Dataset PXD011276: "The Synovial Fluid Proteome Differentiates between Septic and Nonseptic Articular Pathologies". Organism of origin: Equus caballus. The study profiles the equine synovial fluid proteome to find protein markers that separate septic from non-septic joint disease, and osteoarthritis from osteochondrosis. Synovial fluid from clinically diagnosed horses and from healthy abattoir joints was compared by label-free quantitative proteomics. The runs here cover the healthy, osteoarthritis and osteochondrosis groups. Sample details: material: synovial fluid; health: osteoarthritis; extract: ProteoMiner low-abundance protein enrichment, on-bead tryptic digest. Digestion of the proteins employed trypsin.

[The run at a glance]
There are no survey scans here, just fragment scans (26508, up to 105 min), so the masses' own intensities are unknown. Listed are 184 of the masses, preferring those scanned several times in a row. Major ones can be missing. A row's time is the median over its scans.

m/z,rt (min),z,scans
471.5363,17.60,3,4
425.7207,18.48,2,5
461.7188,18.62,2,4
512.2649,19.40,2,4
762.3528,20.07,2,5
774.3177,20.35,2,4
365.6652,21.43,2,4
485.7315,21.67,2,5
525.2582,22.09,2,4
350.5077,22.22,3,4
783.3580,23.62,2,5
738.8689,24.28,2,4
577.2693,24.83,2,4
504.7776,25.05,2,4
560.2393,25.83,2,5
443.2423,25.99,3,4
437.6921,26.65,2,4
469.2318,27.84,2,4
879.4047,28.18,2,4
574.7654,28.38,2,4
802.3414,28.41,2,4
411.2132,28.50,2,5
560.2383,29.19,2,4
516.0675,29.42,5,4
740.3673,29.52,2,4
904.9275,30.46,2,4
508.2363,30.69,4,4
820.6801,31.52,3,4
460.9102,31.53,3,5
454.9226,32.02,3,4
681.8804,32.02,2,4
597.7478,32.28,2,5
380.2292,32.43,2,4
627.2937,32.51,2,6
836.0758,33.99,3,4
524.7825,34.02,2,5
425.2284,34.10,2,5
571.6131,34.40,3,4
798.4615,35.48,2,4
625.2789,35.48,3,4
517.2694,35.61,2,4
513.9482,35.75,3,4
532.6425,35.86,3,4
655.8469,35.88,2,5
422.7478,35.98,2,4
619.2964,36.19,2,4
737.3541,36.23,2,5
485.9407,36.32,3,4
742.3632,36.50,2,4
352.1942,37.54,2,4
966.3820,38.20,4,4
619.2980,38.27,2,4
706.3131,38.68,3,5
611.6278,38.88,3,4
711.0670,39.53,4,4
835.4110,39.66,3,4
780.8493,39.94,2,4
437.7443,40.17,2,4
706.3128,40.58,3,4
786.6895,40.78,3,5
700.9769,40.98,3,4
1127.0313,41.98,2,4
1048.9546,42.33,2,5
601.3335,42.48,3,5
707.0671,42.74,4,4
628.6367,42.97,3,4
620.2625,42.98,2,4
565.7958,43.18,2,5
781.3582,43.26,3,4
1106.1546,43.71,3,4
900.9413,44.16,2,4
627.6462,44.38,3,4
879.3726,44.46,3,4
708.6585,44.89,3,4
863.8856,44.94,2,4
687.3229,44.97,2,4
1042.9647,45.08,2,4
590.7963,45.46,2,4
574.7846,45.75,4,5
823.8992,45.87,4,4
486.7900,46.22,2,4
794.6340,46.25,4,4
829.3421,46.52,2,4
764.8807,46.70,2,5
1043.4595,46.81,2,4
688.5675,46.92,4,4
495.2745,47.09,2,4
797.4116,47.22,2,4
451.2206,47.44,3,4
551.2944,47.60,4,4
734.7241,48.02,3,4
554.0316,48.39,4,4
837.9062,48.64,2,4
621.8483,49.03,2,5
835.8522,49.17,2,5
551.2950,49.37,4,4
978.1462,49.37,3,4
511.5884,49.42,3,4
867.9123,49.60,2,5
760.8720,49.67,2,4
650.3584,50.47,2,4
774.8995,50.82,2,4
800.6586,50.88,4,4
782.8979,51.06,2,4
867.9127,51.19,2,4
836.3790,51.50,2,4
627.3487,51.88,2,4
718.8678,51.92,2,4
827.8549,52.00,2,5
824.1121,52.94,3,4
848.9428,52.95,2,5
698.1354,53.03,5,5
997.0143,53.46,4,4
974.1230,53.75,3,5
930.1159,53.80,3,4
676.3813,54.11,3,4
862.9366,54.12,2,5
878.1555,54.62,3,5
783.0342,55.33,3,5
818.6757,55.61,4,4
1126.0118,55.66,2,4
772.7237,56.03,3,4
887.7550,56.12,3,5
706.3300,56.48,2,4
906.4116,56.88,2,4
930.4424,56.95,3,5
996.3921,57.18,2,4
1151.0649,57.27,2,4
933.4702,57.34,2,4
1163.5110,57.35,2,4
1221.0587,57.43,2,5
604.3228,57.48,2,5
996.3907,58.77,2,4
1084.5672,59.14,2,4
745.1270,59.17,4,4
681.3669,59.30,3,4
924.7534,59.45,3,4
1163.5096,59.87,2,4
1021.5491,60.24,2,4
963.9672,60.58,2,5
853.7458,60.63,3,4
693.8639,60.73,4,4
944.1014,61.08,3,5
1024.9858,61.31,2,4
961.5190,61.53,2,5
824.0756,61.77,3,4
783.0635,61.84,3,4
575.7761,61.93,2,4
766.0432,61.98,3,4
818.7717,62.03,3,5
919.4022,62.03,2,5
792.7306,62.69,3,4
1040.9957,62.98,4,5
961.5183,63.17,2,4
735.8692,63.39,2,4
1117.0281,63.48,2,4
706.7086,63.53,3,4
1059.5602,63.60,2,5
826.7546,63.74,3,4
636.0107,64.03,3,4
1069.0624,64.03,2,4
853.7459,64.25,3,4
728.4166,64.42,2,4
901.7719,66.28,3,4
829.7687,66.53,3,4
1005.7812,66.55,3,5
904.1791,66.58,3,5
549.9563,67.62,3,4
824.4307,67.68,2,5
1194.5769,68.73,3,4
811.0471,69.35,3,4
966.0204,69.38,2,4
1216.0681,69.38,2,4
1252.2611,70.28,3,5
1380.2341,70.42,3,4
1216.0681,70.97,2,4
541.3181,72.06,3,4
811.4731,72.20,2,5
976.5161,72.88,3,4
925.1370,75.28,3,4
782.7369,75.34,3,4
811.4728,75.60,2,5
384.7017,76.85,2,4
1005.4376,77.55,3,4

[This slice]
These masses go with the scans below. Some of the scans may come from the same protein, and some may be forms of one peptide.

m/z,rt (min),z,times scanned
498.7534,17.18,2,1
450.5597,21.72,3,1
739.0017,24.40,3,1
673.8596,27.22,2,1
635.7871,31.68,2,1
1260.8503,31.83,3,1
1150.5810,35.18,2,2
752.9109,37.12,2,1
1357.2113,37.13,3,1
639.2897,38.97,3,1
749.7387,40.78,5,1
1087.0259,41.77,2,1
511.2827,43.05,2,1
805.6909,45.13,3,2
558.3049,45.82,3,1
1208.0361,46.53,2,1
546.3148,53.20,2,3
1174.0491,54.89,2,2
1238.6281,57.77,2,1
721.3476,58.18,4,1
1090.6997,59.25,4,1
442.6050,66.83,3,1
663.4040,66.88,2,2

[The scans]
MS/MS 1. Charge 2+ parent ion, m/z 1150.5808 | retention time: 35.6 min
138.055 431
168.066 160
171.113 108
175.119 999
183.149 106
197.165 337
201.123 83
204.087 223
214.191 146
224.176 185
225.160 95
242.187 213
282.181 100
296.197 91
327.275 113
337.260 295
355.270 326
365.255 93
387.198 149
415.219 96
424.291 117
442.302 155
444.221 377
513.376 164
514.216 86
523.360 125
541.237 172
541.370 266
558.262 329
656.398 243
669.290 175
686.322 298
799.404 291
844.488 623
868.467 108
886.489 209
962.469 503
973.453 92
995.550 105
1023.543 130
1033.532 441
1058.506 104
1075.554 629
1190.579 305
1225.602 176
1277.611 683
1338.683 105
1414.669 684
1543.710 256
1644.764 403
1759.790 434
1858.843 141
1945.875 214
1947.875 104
First choice: KLISVDTEHSDIYLQNGPDR
Assignment confidence: 99%
From: Ceruloplasmin (CP, F6PQ46)
Interpreted peaks:
175.119: y1+
1414.669: y12+
1277.611: y11+
1075.554: y9+
962.469: y8+
1759.790: y15+
1644.764: y14+
444.221: y4+
558.262: y5+
355.270: b3+
1190.579: y10+
686.322: y6+
337.260: b3-H2O+
799.404: y7+
541.370: b5+
1543.710: y13+
656.398: b6+
1945.875: y17+
242.187: b2+
886.489: b8+
224.176: b2-H2O+
1225.602: b11+
669.290: y6-NH3+
541.237: y5-NH3+
513.376: a5+
442.302: b4+
387.198: y3+
214.191: a2+
1858.843: y16+
1023.543: b9+
523.360: b5-H2O+
424.291: b4-H2O+
327.275: a3+
995.550: a9+
1338.683: b12+
415.219: int ISVD
225.160: b2-NH3+
973.453: y17++
201.123: int IS

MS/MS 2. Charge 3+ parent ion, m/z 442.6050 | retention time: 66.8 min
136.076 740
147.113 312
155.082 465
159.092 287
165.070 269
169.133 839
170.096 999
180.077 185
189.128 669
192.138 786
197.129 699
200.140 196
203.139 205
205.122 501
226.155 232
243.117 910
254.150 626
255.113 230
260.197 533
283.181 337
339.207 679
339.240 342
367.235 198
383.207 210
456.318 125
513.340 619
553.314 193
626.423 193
First choice: PVWLGFLGPVIK
Assignment confidence: 99%
From: Ceruloplasmin (CP, F6PQ46)
Interpreted peaks:
169.133: a2+
197.129: b2+
254.150: int GPV
513.340: y5+
260.197: y2+
147.113: y1+
159.092: immonium W
383.207: b3+
367.235: int LGPV
626.423: y6+
553.314: b5+
456.318: y4+

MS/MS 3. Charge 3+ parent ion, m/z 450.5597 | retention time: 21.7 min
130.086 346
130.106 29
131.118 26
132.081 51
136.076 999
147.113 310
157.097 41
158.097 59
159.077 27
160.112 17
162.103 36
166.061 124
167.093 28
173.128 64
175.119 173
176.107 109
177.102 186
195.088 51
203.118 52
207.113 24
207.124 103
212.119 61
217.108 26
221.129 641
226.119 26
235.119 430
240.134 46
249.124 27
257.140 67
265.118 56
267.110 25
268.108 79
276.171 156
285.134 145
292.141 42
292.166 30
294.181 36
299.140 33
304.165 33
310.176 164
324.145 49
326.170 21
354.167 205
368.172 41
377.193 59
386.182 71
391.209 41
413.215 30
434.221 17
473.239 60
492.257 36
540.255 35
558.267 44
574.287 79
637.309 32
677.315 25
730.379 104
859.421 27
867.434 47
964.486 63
First choice: TFHPHGVTYYK
Assignment confidence: 99%
From: Ceruloplasmin (CP, F6PQ46)
Interpreted peaks:
136.076: immonium Y
221.129: a2+
235.119: int HP
130.086: y1-NH3+
147.113: y1+
310.176: y2+
285.134: int FH
730.379: y6+
207.124: int HP-CO
574.287: y4+
386.182: b3+
257.140: int FH-CO
964.486: y8+
473.239: y3+
265.118: int TY
195.088: int HG
867.434: y7+
292.141: int PHG
368.172: b3-H2O+
391.209: int PHGV
157.097: int GV
492.257: int PHGVT
292.166: y2-H2O+
167.093: int HG-CO
859.421: b8-H2O+
249.124: b2+
677.315: b6+
434.221: y7++

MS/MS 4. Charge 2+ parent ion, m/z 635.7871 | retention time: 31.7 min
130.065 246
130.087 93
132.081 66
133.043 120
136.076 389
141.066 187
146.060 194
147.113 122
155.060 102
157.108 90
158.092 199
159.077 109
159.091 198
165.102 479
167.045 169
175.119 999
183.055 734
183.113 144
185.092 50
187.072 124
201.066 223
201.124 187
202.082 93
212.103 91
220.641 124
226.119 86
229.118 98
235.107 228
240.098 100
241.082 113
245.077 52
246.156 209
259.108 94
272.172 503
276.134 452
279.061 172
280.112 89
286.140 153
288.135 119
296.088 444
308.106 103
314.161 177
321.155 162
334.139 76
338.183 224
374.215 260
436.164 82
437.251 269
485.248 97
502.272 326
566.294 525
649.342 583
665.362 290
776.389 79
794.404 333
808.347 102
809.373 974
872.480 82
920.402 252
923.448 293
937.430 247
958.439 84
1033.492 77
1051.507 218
First choice: ADFQC(+57.02)FQQAR
Assignment confidence: 99%
From: Collagen alpha-1(XV) chain (COL15A1, F6Q947)
Interpreted peaks:
175.119: y1+
809.373: y6+
649.342: y5+
502.272: y4+
374.215: y3+
920.402: y7-NH3+
937.430: y7+
246.156: y2+
158.092: y1-NH3+
187.072: b2+
133.043: immonium C(cam)
159.077: a2+
485.248: y4-NH3+
157.108: y1-H2O+
436.164: int FQC(+57.02)
334.139: b3+

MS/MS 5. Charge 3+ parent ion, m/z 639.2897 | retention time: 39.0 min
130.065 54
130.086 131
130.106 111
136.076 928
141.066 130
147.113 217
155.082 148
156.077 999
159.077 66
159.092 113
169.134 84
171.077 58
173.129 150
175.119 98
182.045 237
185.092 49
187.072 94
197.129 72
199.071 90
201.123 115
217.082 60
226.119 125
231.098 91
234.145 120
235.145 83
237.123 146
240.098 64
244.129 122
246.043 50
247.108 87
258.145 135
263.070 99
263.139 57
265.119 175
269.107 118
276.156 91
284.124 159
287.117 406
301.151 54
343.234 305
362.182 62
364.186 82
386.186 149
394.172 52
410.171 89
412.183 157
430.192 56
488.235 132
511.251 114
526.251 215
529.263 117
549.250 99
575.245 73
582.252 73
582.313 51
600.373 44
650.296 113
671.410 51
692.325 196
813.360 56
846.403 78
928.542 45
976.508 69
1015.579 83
First choice: ADDKVYPGEQYTYVMH
Assignment confidence: 99%
From: Ceruloplasmin (CP, F6PQ46)
Interpreted peaks:
156.077: y1+
136.076: immonium Y
287.117: y2+
692.325: b6+
265.119: int YT
284.124: int PGE
412.183: b4-H2O+
386.186: y3+
155.082: int PG
237.123: int YT-CO
244.129: int DK
269.107: y2-H2O+
529.263: b5+
511.251: b5-H2O+
650.296: y5+
549.250: y4+
187.072: b2+
247.108: int YT-H2O
235.145: int VY-CO
364.186: int TYV
846.403: b8+
575.245: int PGEQY
159.077: a2+
263.139: int VY
813.360: y6+
430.192: b4+

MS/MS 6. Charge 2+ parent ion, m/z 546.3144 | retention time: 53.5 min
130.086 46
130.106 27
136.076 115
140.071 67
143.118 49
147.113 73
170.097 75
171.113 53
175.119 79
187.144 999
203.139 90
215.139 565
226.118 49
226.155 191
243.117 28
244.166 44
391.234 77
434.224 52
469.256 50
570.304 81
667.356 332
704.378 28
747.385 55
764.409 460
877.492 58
First choice: TLIPPTFFR
Assignment confidence: 99%
From: Collagen alpha-1(XV) chain (COL15A1, F6Q947)
Interpreted peaks:
187.144: a2+
215.139: b2+
764.409: y6+
667.356: y5+
570.304: y4+
175.119: y1+
877.492: y7+
747.385: y6-NH3+
469.256: y3+

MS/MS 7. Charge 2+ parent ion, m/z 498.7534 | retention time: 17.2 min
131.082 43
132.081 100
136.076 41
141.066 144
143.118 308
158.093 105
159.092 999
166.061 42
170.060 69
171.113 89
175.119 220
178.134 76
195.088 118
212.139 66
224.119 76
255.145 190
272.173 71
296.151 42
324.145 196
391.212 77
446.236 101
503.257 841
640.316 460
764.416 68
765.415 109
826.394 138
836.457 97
First choice: AVWHGSSPR
Assignment confidence: 99%
From: Collagen alpha-1(XV) chain (COL15A1, F6Q947)
Interpreted peaks:
159.092: immonium W
503.257: y5+
640.316: y6+
143.118: a2+
175.119: y1+
324.145: int WH
255.145: y2-NH3+
826.394: y7+
195.088: int HG
158.093: y1-NH3+
446.236: y4+
171.113: b2+
272.173: y2+
296.151: int WH-CO

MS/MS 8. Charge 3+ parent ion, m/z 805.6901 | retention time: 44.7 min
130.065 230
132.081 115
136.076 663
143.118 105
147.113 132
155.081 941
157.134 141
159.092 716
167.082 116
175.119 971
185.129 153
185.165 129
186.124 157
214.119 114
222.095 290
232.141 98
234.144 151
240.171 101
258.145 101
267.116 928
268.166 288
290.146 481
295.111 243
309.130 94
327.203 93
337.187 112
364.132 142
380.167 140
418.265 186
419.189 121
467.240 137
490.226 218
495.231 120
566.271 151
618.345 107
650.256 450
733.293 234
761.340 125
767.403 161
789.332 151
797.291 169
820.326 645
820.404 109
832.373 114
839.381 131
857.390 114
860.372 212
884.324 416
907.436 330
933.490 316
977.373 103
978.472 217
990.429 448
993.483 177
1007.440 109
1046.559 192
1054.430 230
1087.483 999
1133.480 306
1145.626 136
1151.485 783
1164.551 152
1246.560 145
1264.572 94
First choice: MYSVNGHAFGSLPGLSM(+15.99)C(+57.02)AEDR
Assignment confidence: 99%
From: Ceruloplasmin (CP, F6PQ46)
Interpreted peaks:
1087.483: y10-CH4SO+
175.119: y1+
155.081: int PG
267.116: a2+
1151.485: b11+
136.076: immonium Y
820.326: y7-CH4SO+
290.146: y2+
650.256: y5+
990.429: y9-CH4SO+
884.324: y7+
1133.480: b11-H2O+
268.166: int LPG
295.111: b2+
733.293: y6-CH4SO+
1054.430: y9+
490.226: y4+
860.372: b8+
797.291: y6+
186.124: int VN-CO
789.332: b7+
1246.560: b12-H2O+
364.132: b3-H2O+
380.167: int NGHA
761.340: a7+
419.189: y3+
832.373: a8+
214.119: int VN
1007.440: b9+
258.145: int GSL
309.130: int NGH
1264.572: b12+

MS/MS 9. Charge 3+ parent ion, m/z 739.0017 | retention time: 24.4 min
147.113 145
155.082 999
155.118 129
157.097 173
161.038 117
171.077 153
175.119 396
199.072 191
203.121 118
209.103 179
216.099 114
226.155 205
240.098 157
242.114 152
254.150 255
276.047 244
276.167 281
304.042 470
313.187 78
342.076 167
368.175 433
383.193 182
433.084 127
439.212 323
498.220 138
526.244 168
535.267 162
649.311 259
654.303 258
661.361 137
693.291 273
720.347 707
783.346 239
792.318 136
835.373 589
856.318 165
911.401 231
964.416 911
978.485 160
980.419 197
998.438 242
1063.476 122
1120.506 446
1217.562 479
First choice: VMHASQEQSPGVEDANC(+57.02)VTR
Assignment confidence: 99%
From: Ceruloplasmin (CP, F6PQ46)
Interpreted peaks:
155.082: int PG
964.416: y8+
720.347: y6+
835.373: y7+
1217.562: y11+
1120.506: y10+
368.175: b3+
175.119: y1+
439.212: b4+
276.167: y2+
649.311: y5+
654.303: b6+
254.150: int PGV
998.438: b9+
783.346: b7+
911.401: b8+
980.419: b9-H2O+
383.193: int PGVE
209.103: int HA
157.097: int GV
526.244: b5+
535.267: y4+
242.114: int SPG
498.220: int PGVED
1063.476: y9+
203.121: a2+
216.099: int SQ

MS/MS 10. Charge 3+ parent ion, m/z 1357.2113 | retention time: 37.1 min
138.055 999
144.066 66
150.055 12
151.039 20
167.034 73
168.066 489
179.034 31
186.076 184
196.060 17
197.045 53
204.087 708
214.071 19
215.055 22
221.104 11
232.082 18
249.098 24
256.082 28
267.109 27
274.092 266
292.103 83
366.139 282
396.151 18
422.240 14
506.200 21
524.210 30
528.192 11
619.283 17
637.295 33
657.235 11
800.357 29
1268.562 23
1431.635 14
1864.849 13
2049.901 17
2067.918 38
First choice: EHEGAIYPDN(+2204.77)TTDFQK
Assignment confidence: 90%
From: Ceruloplasmin (CP, F6PQ46)
Interpreted peaks:
138.055: HexNAc fragment
204.087: HexNAc
168.066: HexNAc-2H2O
366.139: HexHexNAc
274.092: NeuAc-H2O
186.076: HexNAc-H2O
292.103: NeuAc
144.066: HexNAc fragment
2067.918: Y1+
637.295: b6+
524.210: b5+
800.357: b7+
267.109: b2+
249.098: b2-H2O+
506.200: b5-H2O+
396.151: b3+
619.283: b6-H2O+
422.240: y3+
1864.849: Y0+
528.192: Hex2HexNAc
657.235: HexHexNAcNeuAc

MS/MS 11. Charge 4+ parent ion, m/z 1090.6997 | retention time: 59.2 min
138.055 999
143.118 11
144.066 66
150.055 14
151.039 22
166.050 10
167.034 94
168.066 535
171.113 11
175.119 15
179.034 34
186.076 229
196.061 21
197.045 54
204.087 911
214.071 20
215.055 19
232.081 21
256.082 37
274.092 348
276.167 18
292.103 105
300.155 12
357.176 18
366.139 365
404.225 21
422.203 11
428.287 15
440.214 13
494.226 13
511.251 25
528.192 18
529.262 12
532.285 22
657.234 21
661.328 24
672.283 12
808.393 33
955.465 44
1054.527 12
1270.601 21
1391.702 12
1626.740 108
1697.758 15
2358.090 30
First choice: unknown

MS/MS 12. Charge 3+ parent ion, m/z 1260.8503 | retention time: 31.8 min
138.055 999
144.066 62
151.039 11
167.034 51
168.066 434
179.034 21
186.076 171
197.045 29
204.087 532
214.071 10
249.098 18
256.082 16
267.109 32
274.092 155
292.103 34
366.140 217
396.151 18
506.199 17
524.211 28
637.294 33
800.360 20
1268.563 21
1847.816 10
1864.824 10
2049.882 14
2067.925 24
First choice: EHEGAIYPDN(+1913.68)TTDFQK selected as M+2
Assignment confidence: 90%
From: Ceruloplasmin (CP, F6PQ46)
Interpreted peaks:
138.055: HexNAc fragment
204.087: HexNAc
168.066: HexNAc-2H2O
366.140: HexHexNAc
186.076: HexNAc-H2O
274.092: NeuAc-H2O
144.066: HexNAc fragment
292.103: NeuAc
637.294: b6+
267.109: b2+
524.211: b5+
2067.925: Y1+
800.360: b7+
249.098: b2-H2O+
396.151: b3+
506.199: b5-H2O+
1864.824: Y0+

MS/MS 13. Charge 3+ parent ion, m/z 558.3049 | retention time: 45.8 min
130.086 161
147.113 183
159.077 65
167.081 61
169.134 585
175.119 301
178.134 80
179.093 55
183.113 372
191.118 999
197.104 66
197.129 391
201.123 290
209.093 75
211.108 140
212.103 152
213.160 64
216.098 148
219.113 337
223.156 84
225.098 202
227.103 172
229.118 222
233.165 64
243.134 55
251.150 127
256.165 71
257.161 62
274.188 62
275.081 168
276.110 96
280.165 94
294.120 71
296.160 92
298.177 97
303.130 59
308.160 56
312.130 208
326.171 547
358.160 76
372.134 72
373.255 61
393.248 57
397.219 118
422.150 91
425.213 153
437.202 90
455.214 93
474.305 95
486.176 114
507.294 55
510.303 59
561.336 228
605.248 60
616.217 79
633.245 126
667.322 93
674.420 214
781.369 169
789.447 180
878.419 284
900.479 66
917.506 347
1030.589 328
First choice: AFLSSHLQDLSTVVR
Assignment confidence: 99%
From: Collagen alpha-1(XV) chain (COL15A1, F6Q947)
Interpreted peaks:
191.118: a2+
917.506: y8+
219.113: b2+
1030.589: y9+
175.119: y1+
561.336: y5+
674.420: y6+
312.130: int SSH
789.447: y7+
425.213: int LSSH
474.305: y4+
294.120: int SSH-H2O
900.479: y8-NH3+
257.161: y2-NH3+
274.188: y2+
373.255: y3+
Probably co-isolated: EVEPVELPNC(+57.02)NFVK/3 at m/z 558.61, with y1+ 147.113, b2+ 229.118, b3+ 358.160, y3+ 393.248, b4+ 455.214, y4+ 507.294, y5+ 667.322, y6+ 781.369, y7+ 878.419

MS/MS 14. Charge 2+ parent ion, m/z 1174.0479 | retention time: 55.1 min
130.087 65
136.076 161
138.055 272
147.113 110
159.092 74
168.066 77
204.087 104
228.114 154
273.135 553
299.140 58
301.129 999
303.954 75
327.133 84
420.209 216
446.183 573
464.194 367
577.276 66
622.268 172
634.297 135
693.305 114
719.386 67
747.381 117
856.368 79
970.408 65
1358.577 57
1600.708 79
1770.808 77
First choice: HYYIGIIETTWNYASDSGEK
Assignment confidence: 99%
From: Ceruloplasmin (CP, F6PQ46)
Interpreted peaks:
301.129: b2+
446.183: b3-H2O+
273.135: a2+
464.194: b3+
420.209: y4+
622.268: y6+
136.076: immonium Y
634.297: b5+
747.381: b6+
693.305: y7+
147.113: y1+
327.133: int YY
856.368: y8+
1600.708: y14+
1770.808: y16+
159.092: immonium W
719.386: a6+
577.276: b4+
130.087: y1-NH3+
970.408: y9+
299.140: int YY-CO
1358.577: y12+

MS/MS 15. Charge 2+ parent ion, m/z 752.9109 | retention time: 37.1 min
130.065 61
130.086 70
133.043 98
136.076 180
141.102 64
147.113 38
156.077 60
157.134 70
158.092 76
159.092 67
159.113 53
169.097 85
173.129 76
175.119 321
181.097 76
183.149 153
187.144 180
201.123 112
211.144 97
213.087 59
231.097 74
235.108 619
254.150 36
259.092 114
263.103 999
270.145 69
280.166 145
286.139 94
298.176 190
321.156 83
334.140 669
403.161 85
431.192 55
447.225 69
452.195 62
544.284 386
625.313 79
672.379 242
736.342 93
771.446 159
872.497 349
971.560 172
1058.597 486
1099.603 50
First choice: DFAISVTVKPNSAR
Assignment confidence: 99%
From: Collagen alpha-1(XV) chain (COL15A1, F6Q947)
Interpreted peaks:
263.103: b2+
334.140: b3+
235.108: a2+
1058.597: b10+
544.284: y5+
872.497: y8+
175.119: y1+
672.379: y6+
971.560: y9+
771.446: y7+
201.123: int IS
173.129: int IS-CO
158.092: y1-NH3+
447.225: b4+

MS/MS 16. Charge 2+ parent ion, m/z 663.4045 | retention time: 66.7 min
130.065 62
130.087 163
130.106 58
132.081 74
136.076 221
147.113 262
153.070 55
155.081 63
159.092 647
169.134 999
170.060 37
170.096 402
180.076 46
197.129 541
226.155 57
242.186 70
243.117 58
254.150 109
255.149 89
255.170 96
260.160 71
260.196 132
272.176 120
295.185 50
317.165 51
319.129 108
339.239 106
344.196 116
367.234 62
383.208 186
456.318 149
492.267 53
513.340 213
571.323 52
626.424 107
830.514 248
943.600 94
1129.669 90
The same neutral mass as scan 2, in a different charge state and at about the same time. Shared peaks include scan 2's b2+, b3+, y1+, y2+, y4+, y5+ and y6+.
First choice: PVWLGFLGPVIK
Assignment confidence: 99%
From: Ceruloplasmin (CP, F6PQ46)
Interpreted peaks:
169.134: a2+
159.092: immonium W
197.129: b2+
147.113: y1+
830.514: y8+
513.340: y5+
383.208: b3+
130.087: y1-NH3+
456.318: y4+
260.196: y2+
254.150: int GPV
626.424: y6+
943.600: y9+
1129.669: y10+
242.186: y2-H2O+
155.081: int GP
367.234: int LGPV

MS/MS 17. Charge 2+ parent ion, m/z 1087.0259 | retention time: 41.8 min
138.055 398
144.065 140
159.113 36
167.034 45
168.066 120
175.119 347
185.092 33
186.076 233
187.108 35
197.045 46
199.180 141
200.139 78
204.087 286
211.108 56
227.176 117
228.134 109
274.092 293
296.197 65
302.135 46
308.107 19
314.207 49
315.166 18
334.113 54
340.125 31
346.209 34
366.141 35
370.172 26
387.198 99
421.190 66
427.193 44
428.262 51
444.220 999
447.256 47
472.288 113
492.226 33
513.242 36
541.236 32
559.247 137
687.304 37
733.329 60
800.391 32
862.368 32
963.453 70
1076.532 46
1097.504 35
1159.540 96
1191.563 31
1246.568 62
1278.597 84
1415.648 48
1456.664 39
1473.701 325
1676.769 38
Compared with scan 1, this peptide measures about 127.11 Da lighter. Shared peaks include that scan's y1+, y3+ and y4+.
First choice: LISVDTEHSDIYLQN(+0.98)GPDR
Assignment confidence: 99%
From: Ceruloplasmin (CP, F6PQ46)
Interpreted peaks:
444.220: y4+
175.119: y1+
199.180: a2+
559.247: y5+
227.176: b2+
387.198: y3+
1278.597: y11+
963.453: y8+
296.197: b3-H2O+
314.207: b3+
1415.648: y12+
1076.532: y9+
302.135: int SVD
427.193: y4-NH3+
687.304: y6+
159.113: int SV-CO
1097.504: b10+
187.108: int SV
800.391: y7+
541.236: y5-H2O+
1191.563: y10+
340.125: int HSD
370.172: y3-NH3+

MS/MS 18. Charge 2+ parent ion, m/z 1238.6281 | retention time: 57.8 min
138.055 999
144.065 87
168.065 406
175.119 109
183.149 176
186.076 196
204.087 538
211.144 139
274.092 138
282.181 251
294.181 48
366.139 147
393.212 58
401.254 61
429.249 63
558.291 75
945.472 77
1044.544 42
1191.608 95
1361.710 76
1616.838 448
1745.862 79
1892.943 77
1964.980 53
First choice: SSQPLAFEPSAGIFVGNAGATGLER
Assignment confidence: 90%
From: Collagen alpha-1(XV) chain (COL15A1, F6Q947)
Interpreted peaks:
1616.838: y17+
282.181: int PLA
175.119: y1+
1191.608: y12+
1745.862: y18+
1892.943: y19+
945.472: y10+
1361.710: y14+
558.291: y5-NH3+
429.249: int PLAF
1044.544: y11+

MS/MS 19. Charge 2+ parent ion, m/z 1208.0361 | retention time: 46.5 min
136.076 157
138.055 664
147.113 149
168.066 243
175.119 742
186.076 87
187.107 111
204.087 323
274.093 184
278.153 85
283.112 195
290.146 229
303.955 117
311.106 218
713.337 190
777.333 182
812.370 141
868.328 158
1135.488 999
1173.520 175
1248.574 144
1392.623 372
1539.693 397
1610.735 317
First choice: M(+15.99)YSVNGHAFGSLPGLSMC(+57.02)AEDR
Assignment confidence: 90%
From: Ceruloplasmin (CP, F6PQ46)
Interpreted peaks:
1135.488: y10+
175.119: y1+
1539.693: y14+
1392.623: y13+
1610.735: y15+
290.146: y2+
311.106: b2+
283.112: a2+
868.328: y7+
136.076: immonium Y
1248.574: y11+
812.370: b8-CH4SO+
187.107: int SV

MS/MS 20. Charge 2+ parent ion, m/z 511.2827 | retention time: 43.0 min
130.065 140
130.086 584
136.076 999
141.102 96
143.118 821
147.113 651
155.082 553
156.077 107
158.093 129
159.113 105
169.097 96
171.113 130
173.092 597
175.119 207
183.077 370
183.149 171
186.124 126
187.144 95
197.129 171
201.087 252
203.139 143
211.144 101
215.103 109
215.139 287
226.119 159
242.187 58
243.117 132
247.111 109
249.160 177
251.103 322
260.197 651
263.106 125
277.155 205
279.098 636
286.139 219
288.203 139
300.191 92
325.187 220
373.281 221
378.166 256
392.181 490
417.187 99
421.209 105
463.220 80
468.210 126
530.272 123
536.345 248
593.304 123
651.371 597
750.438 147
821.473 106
First choice: EAAVDYLLK
Assignment confidence: 99%
From: Matrix metalloproteinase-19 (MMP19, A0A9L0TG68)
Interpreted peaks:
136.076: immonium Y
143.118: int AV-CO
147.113: y1+
260.197: y2+
279.098: int DY
173.092: a2+
651.371: y5+
130.086: y1-NH3+
392.181: int DYL
183.077: b2-H2O+
251.103: int DY-CO
378.166: int VDY
201.087: b2+
536.345: y4+
373.281: y3+
286.139: int AVD
277.155: int YL
249.160: int YL-CO
750.438: y6+
171.113: int AV
468.210: b5-H2O+
215.103: int VD
821.473: y7+
242.187: y2-H2O+

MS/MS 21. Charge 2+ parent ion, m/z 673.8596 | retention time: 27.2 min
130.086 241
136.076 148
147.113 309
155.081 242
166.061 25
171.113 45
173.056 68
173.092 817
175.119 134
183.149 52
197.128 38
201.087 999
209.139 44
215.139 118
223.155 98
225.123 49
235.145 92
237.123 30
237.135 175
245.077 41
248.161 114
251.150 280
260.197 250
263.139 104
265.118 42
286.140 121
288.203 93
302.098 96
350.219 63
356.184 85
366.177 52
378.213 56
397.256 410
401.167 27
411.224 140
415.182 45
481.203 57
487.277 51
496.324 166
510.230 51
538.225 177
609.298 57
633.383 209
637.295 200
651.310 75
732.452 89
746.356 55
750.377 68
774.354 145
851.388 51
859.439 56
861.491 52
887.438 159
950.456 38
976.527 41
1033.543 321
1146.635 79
First choice: AEIGDEVHVHLK
Assignment confidence: 99%
From: Ceruloplasmin (CP, F6PQ46)
Interpreted peaks:
201.087: b2+
173.092: a2+
397.256: y3+
1033.543: y9+
147.113: y1+
251.150: int HL
260.197: y2+
130.086: y1-NH3+
633.383: y5+
237.135: int VH
496.324: y4+
286.140: int IGD
223.155: int HL-CO
302.098: int GDE
732.452: y6+
1146.635: y10+
173.056: int GD
350.219: int VHL
481.203: int DEVH
861.491: y7+
366.177: int EVH
487.277: int HVHL
851.388: b8+
171.113: int IG
415.182: int EIGD
209.139: int VH-CO
245.077: int DE
976.527: y8+
950.456: b9+
401.167: int GDEV

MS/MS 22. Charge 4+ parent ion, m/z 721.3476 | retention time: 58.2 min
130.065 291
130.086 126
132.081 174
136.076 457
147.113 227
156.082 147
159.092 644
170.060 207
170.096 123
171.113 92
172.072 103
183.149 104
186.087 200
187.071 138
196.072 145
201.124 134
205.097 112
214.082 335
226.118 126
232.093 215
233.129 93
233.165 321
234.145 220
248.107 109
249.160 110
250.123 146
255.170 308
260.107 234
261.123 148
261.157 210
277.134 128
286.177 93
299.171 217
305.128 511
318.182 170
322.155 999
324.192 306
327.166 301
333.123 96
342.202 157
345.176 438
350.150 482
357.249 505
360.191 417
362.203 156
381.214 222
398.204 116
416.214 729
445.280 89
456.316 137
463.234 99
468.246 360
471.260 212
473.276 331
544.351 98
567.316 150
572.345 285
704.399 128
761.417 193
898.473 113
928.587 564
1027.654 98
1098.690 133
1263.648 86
First choice: WYLFGMGNEVDVHAAFFHGQTLTNK
Assignment confidence: 90%
From: Ceruloplasmin (CP, F6PQ46)
Interpreted peaks:
322.155: a2+
159.092: immonium W
350.150: b2+
136.076: immonium Y
345.176: y3-NH3+
147.113: y1+
381.214: y7++
261.157: y2+
761.417: y7+
318.182: int LFG
362.203: y3+
704.399: y6+
130.086: y1-NH3+
398.204: y10+++
898.473: y8+
463.234: b3+
1263.648: y11+

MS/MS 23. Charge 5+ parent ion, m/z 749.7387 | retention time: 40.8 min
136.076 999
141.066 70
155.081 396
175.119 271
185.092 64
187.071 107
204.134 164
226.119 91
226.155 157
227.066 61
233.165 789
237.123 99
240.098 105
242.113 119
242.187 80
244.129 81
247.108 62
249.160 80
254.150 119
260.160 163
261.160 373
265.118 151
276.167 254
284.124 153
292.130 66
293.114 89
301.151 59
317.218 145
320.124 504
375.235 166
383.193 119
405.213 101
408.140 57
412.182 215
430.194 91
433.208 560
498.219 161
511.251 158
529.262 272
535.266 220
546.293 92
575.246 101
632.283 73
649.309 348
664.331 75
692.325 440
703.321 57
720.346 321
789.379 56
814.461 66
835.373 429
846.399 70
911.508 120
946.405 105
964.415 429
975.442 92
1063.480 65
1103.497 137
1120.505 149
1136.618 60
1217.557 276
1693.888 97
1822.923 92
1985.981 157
Relative to scan 9, the neutral mass is about 1529.67 Da heavier. Recurring here: that scan's y4+, y5+, y6+, y7+, y8+, y9+, y10+ and y11+.
First choice: ADDKVYPGEQYTYVMHASQEQSPGVEDANC(+57.02)VTR
Assignment confidence: 99%
From: Ceruloplasmin (CP, F6PQ46)
Interpreted peaks:
136.076: immonium Y
692.325: b6+
835.373: y7+
964.415: y8+
155.081: int PG
649.309: y5+
720.346: y6+
1217.557: y11+
529.262: b5+
175.119: y1+
276.167: y2+
535.266: y4+
412.182: b4-H2O+
375.235: y3+
498.219: int PGVED
511.251: b5-H2O+
284.124: int PGE
265.118: int YT
1120.505: y10+
1103.497: b10+
254.150: int PGV
383.193: int PGVE
242.113: int SPG
187.071: b2+
946.405: y8-H2O+
575.246: int PGEQY
237.123: int YT-CO
975.442: b9+
430.194: b4+
244.129: int DK
664.331: a6+
632.283: y5-NH3+
846.399: b8+
292.130: int QY
1063.480: y9+
185.092: int SP
247.108: int YT-H2O
703.321: y6-NH3+
789.379: b7+

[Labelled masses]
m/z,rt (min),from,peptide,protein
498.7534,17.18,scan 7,AVWHGSSPR,COL15A1
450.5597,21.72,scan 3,TFHPHGVTYYK,Ceruloplasmin (F6PQ46)
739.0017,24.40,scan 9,VMHASQEQSPGVEDANC(+57.02)VTR,Ceruloplasmin (F6PQ46)
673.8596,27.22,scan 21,AEIGDEVHVHLK,Ceruloplasmin (F6PQ46)
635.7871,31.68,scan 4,ADFQC(+57.02)FQQAR,COL15A1
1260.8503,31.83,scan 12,EHEGAIYPDN(+1913.68)TTDFQK selected as M+2,Ceruloplasmin (F6PQ46)
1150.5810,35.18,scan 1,KLISVDTEHSDIYLQNGPDR,Ceruloplasmin (F6PQ46)
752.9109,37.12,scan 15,DFAISVTVKPNSAR,COL15A1
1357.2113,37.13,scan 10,EHEGAIYPDN(+2204.77)TTDFQK,Ceruloplasmin (F6PQ46)
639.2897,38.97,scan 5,ADDKVYPGEQYTYVMH,Ceruloplasmin (F6PQ46)
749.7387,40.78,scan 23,ADDKVYPGEQYTYVMHASQEQSPGVEDANC(+57.02)VTR,Ceruloplasmin (F6PQ46)
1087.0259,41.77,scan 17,LISVDTEHSDIYLQN(+0.98)GPDR,Ceruloplasmin (F6PQ46)
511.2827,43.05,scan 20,EAAVDYLLK,MMP19
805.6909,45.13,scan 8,MYSVNGHAFGSLPGLSM(+15.99)C(+57.02)AEDR,Ceruloplasmin (F6PQ46)
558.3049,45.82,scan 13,AFLSSHLQDLSTVVR,COL15A1
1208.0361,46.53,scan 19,M(+15.99)YSVNGHAFGSLPGLSMC(+57.02)AEDR,Ceruloplasmin (F6PQ46)
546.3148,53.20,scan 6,TLIPPTFFR,COL15A1
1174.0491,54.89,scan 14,HYYIGIIETTWNYASDSGEK,Ceruloplasmin (F6PQ46)
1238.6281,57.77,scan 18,SSQPLAFEPSAGIFVGNAGATGLER,COL15A1
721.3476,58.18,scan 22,WYLFGMGNEVDVHAAFFHGQTLTNK,Ceruloplasmin (F6PQ46)
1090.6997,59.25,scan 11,unlabelled,-
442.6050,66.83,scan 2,PVWLGFLGPVIK,Ceruloplasmin (F6PQ46)
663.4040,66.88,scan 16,PVWLGFLGPVIK,Ceruloplasmin (F6PQ46)

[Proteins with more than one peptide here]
- Scans 1, 2, 3, 5, 8, 9, 10, 12, 14, 16, 17, 19, 21, 22 and 23: 12 peptides of Ceruloplasmin (CP, F6PQ46). These scans cover residues 22-61, 86-109, 117-176, 258-279 and 282-306 of its 1066 residues.
- Scans 4, 6, 7, 13, 15 and 18: 6 peptides of Collagen alpha-1(XV) chain (COL15A1, F6Q947). These scans cover residues 80-102, 189-213, 1233-1242, 1252-1266 and 1322-1330 of its 1388 residues.